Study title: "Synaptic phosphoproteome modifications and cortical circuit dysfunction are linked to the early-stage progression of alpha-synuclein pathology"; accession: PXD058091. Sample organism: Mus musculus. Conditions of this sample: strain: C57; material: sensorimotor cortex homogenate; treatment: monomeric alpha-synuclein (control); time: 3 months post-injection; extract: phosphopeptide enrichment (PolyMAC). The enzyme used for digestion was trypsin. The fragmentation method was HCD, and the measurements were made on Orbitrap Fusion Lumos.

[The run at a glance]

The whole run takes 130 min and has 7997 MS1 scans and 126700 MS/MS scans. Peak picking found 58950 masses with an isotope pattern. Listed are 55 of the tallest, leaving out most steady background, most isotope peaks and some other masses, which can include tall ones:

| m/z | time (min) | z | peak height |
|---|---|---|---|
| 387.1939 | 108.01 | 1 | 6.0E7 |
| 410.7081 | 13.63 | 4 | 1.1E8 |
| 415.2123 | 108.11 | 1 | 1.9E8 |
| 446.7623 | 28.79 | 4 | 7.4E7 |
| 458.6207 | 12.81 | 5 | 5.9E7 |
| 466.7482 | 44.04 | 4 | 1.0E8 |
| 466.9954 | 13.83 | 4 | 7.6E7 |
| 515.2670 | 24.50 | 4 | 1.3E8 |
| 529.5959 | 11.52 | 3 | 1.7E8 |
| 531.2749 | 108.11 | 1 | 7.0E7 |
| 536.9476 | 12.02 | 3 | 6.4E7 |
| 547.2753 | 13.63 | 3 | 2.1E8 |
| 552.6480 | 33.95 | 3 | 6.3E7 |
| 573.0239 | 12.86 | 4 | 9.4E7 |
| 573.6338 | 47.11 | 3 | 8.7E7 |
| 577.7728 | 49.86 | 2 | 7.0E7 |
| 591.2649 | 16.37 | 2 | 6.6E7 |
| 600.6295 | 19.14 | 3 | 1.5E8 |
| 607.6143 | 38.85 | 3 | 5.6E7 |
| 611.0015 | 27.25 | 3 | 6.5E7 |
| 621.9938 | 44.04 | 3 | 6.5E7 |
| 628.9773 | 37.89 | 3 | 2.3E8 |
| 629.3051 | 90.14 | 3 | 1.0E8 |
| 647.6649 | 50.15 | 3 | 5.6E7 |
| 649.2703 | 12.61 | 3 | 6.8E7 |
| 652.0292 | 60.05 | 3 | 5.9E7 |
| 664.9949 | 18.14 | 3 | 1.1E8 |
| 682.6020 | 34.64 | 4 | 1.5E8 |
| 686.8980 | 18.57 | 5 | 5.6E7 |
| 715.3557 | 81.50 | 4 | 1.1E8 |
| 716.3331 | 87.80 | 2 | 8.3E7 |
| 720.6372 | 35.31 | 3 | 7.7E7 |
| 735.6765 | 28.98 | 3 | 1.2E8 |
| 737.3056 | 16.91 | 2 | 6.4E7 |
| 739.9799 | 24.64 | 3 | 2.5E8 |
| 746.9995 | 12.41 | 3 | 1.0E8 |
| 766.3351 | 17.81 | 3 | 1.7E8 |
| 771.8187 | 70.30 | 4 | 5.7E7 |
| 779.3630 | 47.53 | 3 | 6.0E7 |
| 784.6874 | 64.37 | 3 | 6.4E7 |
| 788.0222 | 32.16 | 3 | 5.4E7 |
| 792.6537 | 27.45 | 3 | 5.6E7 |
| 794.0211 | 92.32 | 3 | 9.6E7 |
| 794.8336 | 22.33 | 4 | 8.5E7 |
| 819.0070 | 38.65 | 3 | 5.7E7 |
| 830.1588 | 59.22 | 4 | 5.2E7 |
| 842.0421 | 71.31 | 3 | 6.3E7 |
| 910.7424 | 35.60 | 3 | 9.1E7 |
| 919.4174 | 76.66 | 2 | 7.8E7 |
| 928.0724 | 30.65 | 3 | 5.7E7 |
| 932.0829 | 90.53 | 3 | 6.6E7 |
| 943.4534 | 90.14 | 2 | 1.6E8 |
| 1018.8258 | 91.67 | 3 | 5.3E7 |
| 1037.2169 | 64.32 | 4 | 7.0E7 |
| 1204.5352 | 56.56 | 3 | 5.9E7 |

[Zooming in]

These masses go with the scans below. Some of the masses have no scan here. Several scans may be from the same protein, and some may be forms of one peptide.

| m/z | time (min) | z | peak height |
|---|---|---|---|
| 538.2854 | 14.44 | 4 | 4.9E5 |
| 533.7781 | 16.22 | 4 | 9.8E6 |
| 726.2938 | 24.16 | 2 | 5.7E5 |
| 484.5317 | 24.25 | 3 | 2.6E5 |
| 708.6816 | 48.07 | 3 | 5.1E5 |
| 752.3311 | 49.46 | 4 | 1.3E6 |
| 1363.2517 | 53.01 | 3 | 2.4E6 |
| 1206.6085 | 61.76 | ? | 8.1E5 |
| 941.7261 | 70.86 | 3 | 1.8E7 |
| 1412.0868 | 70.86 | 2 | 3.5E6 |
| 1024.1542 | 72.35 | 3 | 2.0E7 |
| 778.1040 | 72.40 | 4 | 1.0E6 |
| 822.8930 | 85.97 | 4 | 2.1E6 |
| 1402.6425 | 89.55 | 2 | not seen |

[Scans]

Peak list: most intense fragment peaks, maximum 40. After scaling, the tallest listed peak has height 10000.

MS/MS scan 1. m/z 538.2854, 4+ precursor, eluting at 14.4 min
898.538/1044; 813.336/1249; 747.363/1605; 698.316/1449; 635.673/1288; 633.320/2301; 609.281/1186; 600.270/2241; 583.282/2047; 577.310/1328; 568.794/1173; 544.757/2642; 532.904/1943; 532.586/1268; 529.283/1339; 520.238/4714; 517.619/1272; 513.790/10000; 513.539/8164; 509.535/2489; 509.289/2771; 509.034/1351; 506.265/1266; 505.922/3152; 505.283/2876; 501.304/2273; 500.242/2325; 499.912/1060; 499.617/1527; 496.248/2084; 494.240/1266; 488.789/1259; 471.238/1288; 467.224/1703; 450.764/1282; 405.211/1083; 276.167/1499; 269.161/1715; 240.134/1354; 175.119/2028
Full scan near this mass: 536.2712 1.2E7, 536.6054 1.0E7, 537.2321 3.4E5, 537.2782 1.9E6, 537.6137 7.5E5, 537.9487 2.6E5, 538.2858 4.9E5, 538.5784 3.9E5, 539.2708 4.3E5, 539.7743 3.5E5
ID: QRADSRES(+79.97)LKPATKPVASK with an M+1 precursor
Probability: 0.20
Also possible: QRADS(+79.97)RESLKPATKPVASK with an M+1 precursor - 0.15
The doubt is over which residue is modified.
Protein: Microtubule-associated protein 1B (Map1b, P14873), if the peptide is right
Labelled peaks (best match):
898.538/1044 (y9); 813.336/1249 (none); 747.363/1605 (none); 698.316/1449 (none); 635.673/1288 (none); 633.320/2301 (none); 609.281/1186 (none); 600.270/2241 (none); 583.282/2047 (none); 577.310/1328 (b10-H3PO4²⁺); 568.794/1173 (none); 544.757/2642 (none); 532.904/1943 (none); 532.586/1268 (none); 529.283/1339 (none); 520.238/4714 (none); 517.619/1272 (none); 513.790/10000 (p-H3PO4⁴⁺ isotope); 513.539/8164 (p-H3PO4⁴⁺); 509.535/2489 (none); 509.289/2771 (none); 509.034/1351 (none); 506.265/1266 (none); 505.922/3152 (none); 505.283/2876 (none); 501.304/2273 (y5); 500.242/2325 (none); 499.912/1060 (none); 499.617/1527 (none); 496.248/2084 (none); 494.240/1266 (none); 488.789/1259 (none); 471.238/1288 (b4); 467.224/1703 (none); 450.764/1282 (none); 405.211/1083 (none); 276.167/1499 (none); 269.161/1715 (none); 240.134/1354 (none); 175.119/2028 (none)

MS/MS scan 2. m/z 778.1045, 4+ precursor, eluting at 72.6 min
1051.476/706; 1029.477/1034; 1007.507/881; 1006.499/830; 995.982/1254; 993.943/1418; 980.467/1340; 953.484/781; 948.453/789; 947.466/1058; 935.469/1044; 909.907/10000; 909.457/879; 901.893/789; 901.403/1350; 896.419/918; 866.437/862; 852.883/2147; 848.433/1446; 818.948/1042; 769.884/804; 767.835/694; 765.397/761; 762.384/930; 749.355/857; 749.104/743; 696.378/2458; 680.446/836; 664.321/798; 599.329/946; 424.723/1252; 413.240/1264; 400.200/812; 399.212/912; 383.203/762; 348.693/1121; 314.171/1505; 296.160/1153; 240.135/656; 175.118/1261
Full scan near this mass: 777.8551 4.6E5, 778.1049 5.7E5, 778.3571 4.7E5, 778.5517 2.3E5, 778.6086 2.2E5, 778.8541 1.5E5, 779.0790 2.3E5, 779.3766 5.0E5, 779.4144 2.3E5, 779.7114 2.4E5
ID: AT(+79.97)VVVEATEPEPSGSIGNPAASTS(+79.97)PSLSHR with an M+1 precursor
Probability: 0.30
Also possible: ATVVVEATEPEPS(+79.97)GSIGNPAASTS(+79.97)PSLSHR with an M+1 precursor - 0.10; ATVVVEAT(+79.97)EPEPSGSIGNPAASTS(+79.97)PSLSHR with an M+1 precursor - 0.10; ATVVVEATEPEPSGS(+79.97)IGNPAASTS(+79.97)PSLSHR with an M+1 precursor - 0.10
The doubt is over which residue is modified.
Protein: Microtubule-associated protein 1B (Map1b, P14873), if the peptide is right
Labelled peaks (best match):
1051.476/706 (y9); 1029.477/1034 (none); 1007.507/881 (none); 1006.499/830 (none); 995.982/1254 (none); 993.943/1418 (none); 980.467/1340 (none); 953.484/781 (y9-H3PO4); 948.453/789 (none); 947.466/1058 (none); 935.469/1044 (none); 909.907/10000 (none); 909.457/879 (none); 901.893/789 (none); 901.403/1350 (none); 896.419/918 (none); 866.437/862 (y8-H3PO4); 852.883/2147 (none); 848.433/1446 (none); 818.948/1042 (none); 769.884/804 (none); 767.835/694 (none); 765.397/761 (y7-H3PO4); 762.384/930 (none); 749.355/857 (none); 749.104/743 (none); 696.378/2458 (y6); 680.446/836 (none); 664.321/798 (none); 599.329/946 (y5); 424.723/1252 (none); 413.240/1264 (none); 400.200/812 (none); 399.212/912 (y3); 383.203/762 (y7-H3PO4²⁺); 348.693/1121 (y6²⁺); 314.171/1505 (none); 296.160/1153 (none); 240.135/656 (internal PAA); 175.118/1261 (y1)

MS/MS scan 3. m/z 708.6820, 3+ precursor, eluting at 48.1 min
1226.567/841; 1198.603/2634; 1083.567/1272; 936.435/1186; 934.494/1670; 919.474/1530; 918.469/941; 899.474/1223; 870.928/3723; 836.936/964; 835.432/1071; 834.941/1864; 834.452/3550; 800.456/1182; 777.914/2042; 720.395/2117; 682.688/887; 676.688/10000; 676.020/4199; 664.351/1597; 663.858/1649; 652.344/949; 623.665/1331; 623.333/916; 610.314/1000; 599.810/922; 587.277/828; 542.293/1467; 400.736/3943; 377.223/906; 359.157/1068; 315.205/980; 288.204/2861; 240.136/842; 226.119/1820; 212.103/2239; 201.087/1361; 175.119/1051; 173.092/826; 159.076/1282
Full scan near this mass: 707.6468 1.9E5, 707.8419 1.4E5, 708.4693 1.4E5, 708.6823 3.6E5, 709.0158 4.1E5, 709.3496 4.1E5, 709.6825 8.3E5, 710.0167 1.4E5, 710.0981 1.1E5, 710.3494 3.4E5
ID: ASAELDIKDVS(+79.97)DERLSPAK
Probability: 0.95
Protein: Microtubule-associated protein 1B (Map1b, P14873)
Labelled peaks:
1226.567/841 (b12-H3PO4); 1198.603/2634 (y11-H3PO4); 1083.567/1272 (y10-H3PO4); 936.435/1186 (none); 934.494/1670 (y17-H3PO4²⁺); 919.474/1530 (none); 918.469/941 (none); 899.474/1223 (none); 870.928/3723 (none); 836.936/964 (none); 835.432/1071 (none); 834.941/1864 (none); 834.452/3550 (y15-H3PO4²⁺); 800.456/1182 (y7); 777.914/2042 (y14-H3PO4²⁺); 720.395/2117 (y13-H3PO4²⁺); 682.688/887 (none); 676.688/10000 (none); 676.020/4199 (p-H3PO4³⁺); 664.351/1597 (none); 663.858/1649 (y12-H3PO4²⁺); 652.344/949 (none); 623.665/1331 (none); 623.333/916 (none); 610.314/1000 (none); 599.810/922 (y11-H3PO4²⁺); 587.277/828 (b6); 542.293/1467 (y10-H3PO4²⁺); 400.736/3943 (y7²⁺); 377.223/906 (none); 359.157/1068 (b4); 315.205/980 (y3); 288.204/2861 (none); 240.136/842 (none); 226.119/1820 (none); 212.103/2239 (b3-H2O); 201.087/1361 (internal AE); 175.119/1051 (none); 173.092/826 (internal AE-CO); 159.076/1282 (b2)

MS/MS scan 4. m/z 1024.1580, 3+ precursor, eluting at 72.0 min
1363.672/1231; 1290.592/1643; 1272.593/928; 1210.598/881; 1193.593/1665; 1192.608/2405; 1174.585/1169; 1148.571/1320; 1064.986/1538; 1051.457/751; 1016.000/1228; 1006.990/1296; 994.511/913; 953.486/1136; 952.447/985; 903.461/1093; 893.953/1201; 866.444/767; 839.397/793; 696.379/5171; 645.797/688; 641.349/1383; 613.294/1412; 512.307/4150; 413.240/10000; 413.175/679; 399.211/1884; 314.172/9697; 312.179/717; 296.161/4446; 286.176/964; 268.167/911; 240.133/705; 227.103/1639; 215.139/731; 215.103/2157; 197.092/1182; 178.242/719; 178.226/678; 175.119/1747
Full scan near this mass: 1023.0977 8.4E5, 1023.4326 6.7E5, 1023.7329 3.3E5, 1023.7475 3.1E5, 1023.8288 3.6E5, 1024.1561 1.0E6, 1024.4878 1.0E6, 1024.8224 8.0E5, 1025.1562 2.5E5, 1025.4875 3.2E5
ID: (+42.01)-ATVVVEATEPEPSGSIGNPAASTS(+79.97)PSLSHR
Probability: 0.80
Also possible: (+42.01)-ATVVVEATEPEPSGSIGNPAAST(+79.97)SPSLSHR - 0.05
The doubt is over which residue is modified.
Protein: Microtubule-associated protein 1B (Map1b, P14873)
Labelled peaks (best match):
1363.672/1231 (y14-H3PO4); 1290.592/1643 (y12); 1272.593/928 (none); 1210.598/881 (none); 1193.593/1665 (none); 1192.608/2405 (y12-H3PO4); 1174.585/1169 (none); 1148.571/1320 (none); 1064.986/1538 (y21²⁺); 1051.457/751 (y9); 1016.000/1228 (y21-H3PO4²⁺); 1006.990/1296 (none); 994.511/913 (none); 953.486/1136 (y9-H3PO4); 952.447/985 (none); 903.461/1093 (none); 893.953/1201 (none); 866.444/767 (y8-H3PO4); 839.397/793 (none); 696.379/5171 (y6); 645.797/688 (y12²⁺); 641.349/1383 (b6); 613.294/1412 (none); 512.307/4150 (b5); 413.240/10000 (b4); 413.175/679 (none); 399.211/1884 (y3); 314.172/9697 (b3); 312.179/717 (y2); 296.161/4446 (b3-H2O); 286.176/964 (a3); 268.167/911 (none); 240.133/705 (internal PAA); 227.103/1639 (internal EP); 215.139/731 (none); 215.103/2157 (b2); 197.092/1182 (b2-H2O); 178.242/719 (none); 178.226/678 (none); 175.119/1747 (y1)

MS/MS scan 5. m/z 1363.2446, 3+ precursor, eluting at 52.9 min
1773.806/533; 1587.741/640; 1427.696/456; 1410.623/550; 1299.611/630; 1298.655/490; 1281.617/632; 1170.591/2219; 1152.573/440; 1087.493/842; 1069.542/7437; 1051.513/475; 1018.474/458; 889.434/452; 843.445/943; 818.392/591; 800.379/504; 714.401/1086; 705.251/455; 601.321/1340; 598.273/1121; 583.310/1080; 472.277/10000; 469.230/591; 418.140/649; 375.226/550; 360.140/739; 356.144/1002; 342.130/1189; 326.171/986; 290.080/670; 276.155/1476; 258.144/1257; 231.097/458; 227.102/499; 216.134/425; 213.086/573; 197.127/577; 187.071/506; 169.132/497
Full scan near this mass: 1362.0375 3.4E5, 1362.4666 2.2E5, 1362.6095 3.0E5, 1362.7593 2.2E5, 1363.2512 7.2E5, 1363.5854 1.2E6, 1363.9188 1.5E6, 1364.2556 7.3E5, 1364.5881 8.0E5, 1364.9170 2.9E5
ID: ETEVSKGSAES(+79.97)PDEGITTTEGEGEC(+57.02)EQTPEELEPVEK
Probability: 0.80
Also possible: ETEVSKGSAESPDEGITTT(+79.97)EGEGEC(+57.02)EQTPEELEPVEK - 0.05; ETEVSKGSAESPDEGIT(+79.97)TTEGEGEC(+57.02)EQTPEELEPVEK - 0.05; ETEVSKGSAESPDEGITT(+79.97)TEGEGEC(+57.02)EQTPEELEPVEK - 0.05
The doubt is over which residue is modified.
Protein: Microtubule-associated protein 1B (Map1b, P14873)
Labelled peaks (best match):
1773.806/533 (y15); 1587.741/640 (y13); 1427.696/456 (y12); 1410.623/550 (none); 1299.611/630 (none); 1298.655/490 (y11); 1281.617/632 (y11-NH3); 1170.591/2219 (y10); 1152.573/440 (y10-H2O); 1087.493/842 (b11-H3PO4); 1069.542/7437 (y9); 1051.513/475 (y9-H2O); 1018.474/458 (b10); 889.434/452 (b9); 843.445/943 (y7); 818.392/591 (b8); 800.379/504 (b8-H2O); 714.401/1086 (y6); 705.251/455 (none); 601.321/1340 (y5); 598.273/1121 (internal PEELE); 583.310/1080 (y5-H2O); 472.277/10000 (y4); 469.230/591 (internal PEEL); 418.140/649 (internal C(+57.02)EQ); 375.226/550 (y3); 360.140/739 (b3); 356.144/1002 (internal PEE); 342.130/1189 (b3-H2O); 326.171/986 (internal EPV); 290.080/670 (internal EC(+57.02)); 276.155/1476 (y2); 258.144/1257 (y2-H2O); 231.097/458 (b2); 227.102/499 (internal PE); 216.134/425 (internal SK); 213.086/573 (b2-H2O); 197.127/577 (internal PV); 187.071/506 (internal EG); 169.132/497 (internal PV-CO)

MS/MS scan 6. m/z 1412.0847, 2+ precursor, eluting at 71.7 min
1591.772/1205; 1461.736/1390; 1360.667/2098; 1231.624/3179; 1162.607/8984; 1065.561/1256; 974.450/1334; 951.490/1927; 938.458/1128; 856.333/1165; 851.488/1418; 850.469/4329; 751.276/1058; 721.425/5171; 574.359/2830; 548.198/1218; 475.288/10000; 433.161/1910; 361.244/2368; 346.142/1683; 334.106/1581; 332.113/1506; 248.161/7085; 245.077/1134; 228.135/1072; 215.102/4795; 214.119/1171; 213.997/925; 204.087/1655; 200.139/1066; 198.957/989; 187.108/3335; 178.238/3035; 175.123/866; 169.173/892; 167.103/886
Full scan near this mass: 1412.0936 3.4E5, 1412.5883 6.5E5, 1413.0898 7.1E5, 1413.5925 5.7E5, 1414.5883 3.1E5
ID: DVMSDETNNEETES(+79.97)PSQEFVNITK
Probability: 0.98
Protein: Microtubule-associated protein 1B (Map1b, P14873)
Labelled peaks:
1591.772/1205 (none); 1461.736/1390 (y13-H3PO4); 1360.667/2098 (y12-H3PO4); 1231.624/3179 (y11-H3PO4); 1162.607/8984 (y10); 1065.561/1256 (y9); 974.450/1334 (y17-H3PO4²⁺); 951.490/1927 (none); 938.458/1128 (none); 856.333/1165 (none); 851.488/1418 (none); 850.469/4329 (y7); 751.276/1058 (none); 721.425/5171 (y6); 574.359/2830 (y5); 548.198/1218 (b5); 475.288/10000 (y4); 433.161/1910 (none); 361.244/2368 (y3); 346.142/1683 (b3); 334.106/1581 (internal MSD); 332.113/1506 (none); 248.161/7085 (y2); 245.077/1134 (internal DE); 228.135/1072 (internal NI); 215.102/4795 (b2); 214.119/1171 (internal VN); 213.997/925 (none); 204.087/1655 (none); 200.139/1066 (internal NI-CO); 198.957/989 (none); 187.108/3335 (a2); 178.238/3035 (none); 175.123/866 (none); 169.173/892 (none); 167.103/886 (none)

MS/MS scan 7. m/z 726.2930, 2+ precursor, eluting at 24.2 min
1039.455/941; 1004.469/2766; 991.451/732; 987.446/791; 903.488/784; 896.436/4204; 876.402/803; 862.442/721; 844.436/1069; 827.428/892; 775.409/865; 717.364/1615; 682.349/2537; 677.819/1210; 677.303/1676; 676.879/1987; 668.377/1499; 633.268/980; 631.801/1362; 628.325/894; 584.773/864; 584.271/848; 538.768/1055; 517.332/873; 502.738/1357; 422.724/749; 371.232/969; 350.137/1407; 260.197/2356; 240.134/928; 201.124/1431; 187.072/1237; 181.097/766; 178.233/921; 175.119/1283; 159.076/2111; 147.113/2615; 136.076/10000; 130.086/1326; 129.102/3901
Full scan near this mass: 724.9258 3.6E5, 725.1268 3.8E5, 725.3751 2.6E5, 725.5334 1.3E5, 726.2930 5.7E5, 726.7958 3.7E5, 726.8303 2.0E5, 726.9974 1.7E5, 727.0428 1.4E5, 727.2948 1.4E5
ID: DAYC(+57.02)S(+79.97)EEKELK
Probability: 0.99
Protein: Microtubule-associated protein 1B (Map1b, P14873)
Labelled peaks:
1039.455/941 (none); 1004.469/2766 (y8-H3PO4); 991.451/732 (none); 987.446/791 (none); 903.488/784 (none); 896.436/4204 (none); 876.402/803 (none); 862.442/721 (none); 844.436/1069 (y7-H3PO4); 827.428/892 (none); 775.409/865 (y6); 717.364/1615 (none); 682.349/2537 (none); 677.819/1210 (none); 677.303/1676 (p-H3PO4²⁺); 676.879/1987 (none); 668.377/1499 (none); 633.268/980 (y9²⁺); 631.801/1362 (none); 628.325/894 (none); 584.773/864 (y9-H3PO4²⁺ isotope); 584.271/848 (y9-H3PO4²⁺); 538.768/1055 (none); 517.332/873 (y4); 502.738/1357 (y8-H3PO4²⁺); 422.724/749 (y7-H3PO4²⁺); 371.232/969 (y3-H2O); 350.137/1407 (b3); 260.197/2356 (y2); 240.134/928 (none); 201.124/1431 (none); 187.072/1237 (b2); 181.097/766 (none); 178.233/921 (none); 175.119/1283 (none); 159.076/2111 (a2); 147.113/2615 (y1); 136.076/10000 (immonium Y); 130.086/1326 (y1-NH3); 129.102/3901 (y1-H2O)

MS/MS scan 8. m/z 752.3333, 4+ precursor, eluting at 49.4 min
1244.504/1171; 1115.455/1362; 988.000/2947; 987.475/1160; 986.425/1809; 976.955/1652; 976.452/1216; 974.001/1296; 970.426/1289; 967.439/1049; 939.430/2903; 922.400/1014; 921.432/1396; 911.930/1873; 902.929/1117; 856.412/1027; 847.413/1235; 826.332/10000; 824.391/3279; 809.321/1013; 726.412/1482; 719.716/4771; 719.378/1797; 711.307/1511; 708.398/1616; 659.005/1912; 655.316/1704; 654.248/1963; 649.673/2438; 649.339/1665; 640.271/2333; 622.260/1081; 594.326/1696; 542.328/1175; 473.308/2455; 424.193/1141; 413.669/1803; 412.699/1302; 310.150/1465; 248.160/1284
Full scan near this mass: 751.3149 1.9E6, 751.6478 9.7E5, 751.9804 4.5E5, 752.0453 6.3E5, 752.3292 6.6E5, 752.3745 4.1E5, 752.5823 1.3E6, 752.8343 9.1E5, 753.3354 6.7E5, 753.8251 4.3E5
ID: TAHNSEADLEESFNEHELEPSS(+79.97)PKTK
Probability: 0.85
Protein: PHD finger protein 6 (Phf6, Q9D4J7)
Labelled peaks:
1244.504/1171 (none); 1115.455/1362 (none); 988.000/2947 (none); 987.475/1160 (none); 986.425/1809 (none); 976.955/1652 (none); 976.452/1216 (none); 974.001/1296 (none); 970.426/1289 (none); 967.439/1049 (none); 939.430/2903 (none); 922.400/1014 (none); 921.432/1396 (none); 911.930/1873 (none); 902.929/1117 (none); 856.412/1027 (y15-H3PO4²⁺); 847.413/1235 (none); 826.332/10000 (b8); 824.391/3279 (y7); 809.321/1013 (none); 726.412/1482 (y7-H3PO4); 719.716/4771 (none); 719.378/1797 (none); 711.307/1511 (b7); 708.398/1616 (none); 659.005/1912 (none); 655.316/1704 (none); 654.248/1963 (none); 649.673/2438 (none); 649.339/1665 (none); 640.271/2333 (b6); 622.260/1081 (b6-H2O); 594.326/1696 (none); 542.328/1175 (y5-H3PO4); 473.308/2455 (y4); 424.193/1141 (b4); 413.669/1803 (b8²⁺); 412.699/1302 (y7²⁺); 310.150/1465 (b3); 248.160/1284 (y2)

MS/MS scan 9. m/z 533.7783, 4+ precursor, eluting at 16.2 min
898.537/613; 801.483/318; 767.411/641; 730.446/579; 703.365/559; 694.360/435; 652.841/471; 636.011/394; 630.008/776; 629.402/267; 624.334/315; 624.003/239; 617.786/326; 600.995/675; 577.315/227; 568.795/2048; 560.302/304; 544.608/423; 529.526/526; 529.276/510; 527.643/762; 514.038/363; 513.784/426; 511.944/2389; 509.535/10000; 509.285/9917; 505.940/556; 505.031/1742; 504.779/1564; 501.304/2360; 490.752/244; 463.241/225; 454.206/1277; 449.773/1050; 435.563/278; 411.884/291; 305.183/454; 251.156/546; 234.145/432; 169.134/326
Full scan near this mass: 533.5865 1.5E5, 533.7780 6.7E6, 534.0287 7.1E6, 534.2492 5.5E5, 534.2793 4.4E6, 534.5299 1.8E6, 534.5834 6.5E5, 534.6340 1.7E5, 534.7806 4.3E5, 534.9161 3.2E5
ID: (-17.03)-QRADSRES(+79.97)LKPATKPVASK
Probability: 0.55
Also possible: (-17.03)-QRADS(+79.97)RESLKPATKPVASK - 0.35
The doubt is over which residue is modified.
Protein: Microtubule-associated protein 1B (Map1b, P14873)
Labelled peaks (best match):
898.537/613 (y9); 801.483/318 (y8); 767.411/641 (b14-H3PO4²⁺); 730.446/579 (y7); 703.365/559 (b13-H3PO4²⁺); 694.360/435 (none); 652.841/471 (b12-H3PO4²⁺); 636.011/394 (none); 630.008/776 (none); 629.402/267 (y6); 624.334/315 (none); 624.003/239 (none); 617.786/326 (b10²⁺); 600.995/675 (none); 577.315/227 (none); 568.795/2048 (b10-H3PO4²⁺); 560.302/304 (y15³⁺); 544.608/423 (b14³⁺); 529.526/526 (p-NH3⁴⁺); 529.276/510 (p-H2O⁴⁺); 527.643/762 (none); 514.038/363 (none); 513.784/426 (none); 511.944/2389 (none); 509.535/10000 (p-H3PO4⁴⁺ isotope); 509.285/9917 (p-H3PO4⁴⁺); 505.940/556 (none); 505.031/1742 (none); 504.779/1564 (none); 501.304/2360 (y5); 490.752/244 (none); 463.241/225 (none); 454.206/1277 (b4); 449.773/1050 (y9²⁺); 435.563/278 (none); 411.884/291 (none); 305.183/454 (y3); 251.156/546 (y5²⁺); 234.145/432 (y2); 169.134/326 (none)

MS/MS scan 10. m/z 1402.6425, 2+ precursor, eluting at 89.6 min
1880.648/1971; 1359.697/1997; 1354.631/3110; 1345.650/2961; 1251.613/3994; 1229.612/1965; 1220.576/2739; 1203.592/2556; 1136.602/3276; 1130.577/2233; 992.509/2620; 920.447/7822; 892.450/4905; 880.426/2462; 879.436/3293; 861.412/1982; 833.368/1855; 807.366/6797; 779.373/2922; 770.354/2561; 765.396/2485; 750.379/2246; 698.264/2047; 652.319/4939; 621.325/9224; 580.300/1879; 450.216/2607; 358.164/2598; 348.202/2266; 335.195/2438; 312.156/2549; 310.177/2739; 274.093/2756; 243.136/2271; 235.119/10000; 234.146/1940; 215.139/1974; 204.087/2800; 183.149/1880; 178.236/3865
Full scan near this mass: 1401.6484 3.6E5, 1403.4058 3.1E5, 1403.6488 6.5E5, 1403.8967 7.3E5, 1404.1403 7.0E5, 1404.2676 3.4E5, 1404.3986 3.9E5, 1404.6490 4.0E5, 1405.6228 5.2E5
ID: EHSNEHVTES(+79.97)VADLLALEEPVDYK
Probability: 0.60
Also possible: EHSNEHVT(+79.97)ESVADLLALEEPVDYK - 0.30
The doubt is over which residue is modified.
Protein: Sodium-dependent neutral amino acid transporter SLC6A17 (Slc6a17, Q8BJI1)
Labelled peaks (best match):
1880.648/1971 (none); 1359.697/1997 (none); 1354.631/3110 (none); 1345.650/2961 (none); 1251.613/3994 (none); 1229.612/1965 (none); 1220.576/2739 (none); 1203.592/2556 (none); 1136.602/3276 (none); 1130.577/2233 (none); 992.509/2620 (y8); 920.447/7822 (none); 892.450/4905 (none); 880.426/2462 (none); 879.436/3293 (none); 861.412/1982 (y7-H2O); 833.368/1855 (b7); 807.366/6797 (none); 779.373/2922 (none); 770.354/2561 (none); 765.396/2485 (none); 750.379/2246 (y6); 698.264/2047 (none); 652.319/4939 (none); 621.325/9224 (y5); 580.300/1879 (none); 450.216/2607 (none); 358.164/2598 (none); 348.202/2266 (none); 335.195/2438 (none); 312.156/2549 (none); 310.177/2739 (y2); 274.093/2756 (none); 243.136/2271 (none); 235.119/10000 (none); 234.146/1940 (none); 215.139/1974 (none); 204.087/2800 (none); 183.149/1880 (none); 178.236/3865 (none)

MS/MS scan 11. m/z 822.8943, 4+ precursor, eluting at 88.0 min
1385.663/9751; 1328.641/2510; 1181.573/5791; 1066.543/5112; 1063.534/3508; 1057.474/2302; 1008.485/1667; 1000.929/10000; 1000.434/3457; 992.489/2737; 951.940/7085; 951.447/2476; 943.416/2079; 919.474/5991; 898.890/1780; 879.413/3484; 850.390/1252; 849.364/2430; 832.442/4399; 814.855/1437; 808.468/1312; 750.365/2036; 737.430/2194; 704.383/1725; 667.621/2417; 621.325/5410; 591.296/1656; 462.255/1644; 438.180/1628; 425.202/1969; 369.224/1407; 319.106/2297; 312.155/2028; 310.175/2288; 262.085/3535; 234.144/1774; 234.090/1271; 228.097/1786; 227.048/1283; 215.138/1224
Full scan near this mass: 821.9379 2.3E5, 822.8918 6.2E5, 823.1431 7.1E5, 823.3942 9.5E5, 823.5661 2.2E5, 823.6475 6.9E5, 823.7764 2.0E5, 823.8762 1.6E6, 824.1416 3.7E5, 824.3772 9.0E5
ID: VTQREHS(+79.97)NEHVTESVADLLALEEPVDYK
Probability: 0.30
Also possible: VTQREHSNEHVTES(+79.97)VADLLALEEPVDYK - 0.25; VT(+79.97)QREHSNEHVTESVADLLALEEPVDYK - 0.20; VTQREHSNEHVT(+79.97)ESVADLLALEEPVDYK - 0.15
The doubt is over which residue is modified.
Protein: Sodium-dependent neutral amino acid transporter SLC6A17 (Slc6a17, Q8BJI1)
Labelled peaks (best match):
1385.663/9751 (none); 1328.641/2510 (none); 1181.573/5791 (none); 1066.543/5112 (none); 1063.534/3508 (y9); 1057.474/2302 (none); 1008.485/1667 (none); 1000.929/10000 (none); 1000.434/3457 (b17²⁺); 992.489/2737 (y8); 951.940/7085 (none); 951.447/2476 (b17-H3PO4²⁺); 943.416/2079 (none); 919.474/5991 (none); 898.890/1780 (b15-NH3²⁺); 879.413/3484 (y7); 850.390/1252 (none); 849.364/2430 (b14-NH3²⁺); 832.442/4399 (none); 814.855/1437 (none); 808.468/1312 (none); 750.365/2036 (y6); 737.430/2194 (none); 704.383/1725 (none); 667.621/2417 (none); 621.325/5410 (y5); 591.296/1656 (none); 462.255/1644 (none); 438.180/1628 (none); 425.202/1969 (y3); 369.224/1407 (none); 319.106/2297 (none); 312.155/2028 (b3-NH3); 310.175/2288 (y2); 262.085/3535 (none); 234.144/1774 (b4-H2O²⁺); 234.090/1271 (none); 228.097/1786 (none); 227.048/1283 (none); 215.138/1224 (none)
Likely also present: TC(+57.02)GFDFSGALEDISK (2+), giving b2 = 262.085, b3 = 319.106, y4 = 462.255, y5 = 591.296, y6 = 704.383, y8 = 832.442, y9 = 919.474, y10 = 1066.543, y11 = 1181.573, y12 = 1328.641, y13 = 1385.663

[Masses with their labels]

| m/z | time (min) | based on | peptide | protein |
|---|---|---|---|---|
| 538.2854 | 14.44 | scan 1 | QRADSRES(+79.97)LKPATKPVASK with an M+1 precursor (only a guess) | Map1b, if the peptide is right |
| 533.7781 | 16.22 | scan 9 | (-17.03)-QRADSRES(+79.97)LKPATKPVASK (site uncertain) | Map1b |
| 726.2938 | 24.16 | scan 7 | DAYC(+57.02)S(+79.97)EEKELK | Map1b |
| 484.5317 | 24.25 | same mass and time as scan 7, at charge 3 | DAYC(+57.02)S(+79.97)EEKELK | Map1b |
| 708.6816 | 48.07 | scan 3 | ASAELDIKDVS(+79.97)DERLSPAK | Map1b |
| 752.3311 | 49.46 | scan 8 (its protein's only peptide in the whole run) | TAHNSEADLEESFNEHELEPSS(+79.97)PKTK | Phf6 (rests on one peptide) |
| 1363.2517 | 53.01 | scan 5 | ETEVSKGSAES(+79.97)PDEGITTTEGEGEC(+57.02)EQTPEELEPVEK (site uncertain) | Map1b |
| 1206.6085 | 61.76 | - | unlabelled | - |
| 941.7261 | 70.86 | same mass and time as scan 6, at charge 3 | DVMSDETNNEETES(+79.97)PSQEFVNITK | Map1b |
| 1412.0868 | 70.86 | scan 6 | DVMSDETNNEETES(+79.97)PSQEFVNITK | Map1b |
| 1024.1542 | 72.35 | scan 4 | (+42.01)-ATVVVEATEPEPSGSIGNPAASTS(+79.97)PSLSHR (site uncertain) | Map1b |
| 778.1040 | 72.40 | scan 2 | AT(+79.97)VVVEATEPEPSGSIGNPAASTS(+79.97)PSLSHR with an M+1 precursor (only a guess) | Map1b, if the peptide is right |
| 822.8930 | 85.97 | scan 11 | VTQREHS(+79.97)NEHVTESVADLLALEEPVDYK (site uncertain) | Slc6a17 |
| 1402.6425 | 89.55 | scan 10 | EHSNEHVTES(+79.97)VADLLALEEPVDYK (site uncertain) | Slc6a17 |

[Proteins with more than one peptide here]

- Scans 3, 4, 5, 6, 7 and 9: 6 peptides of Microtubule-associated protein 1B (Map1b, P14873). These scans cover residues 2-31, 537-555, 878-914, 1138-1161 and 1221-1250 of its 2464 residues. Scans 1 and 2 may belong here too.
- Scans 10 and 11: 2 peptides of Sodium-dependent neutral amino acid transporter SLC6A17 (Slc6a17, Q8BJI1). These scans cover residues 7-34 of its 727 residues.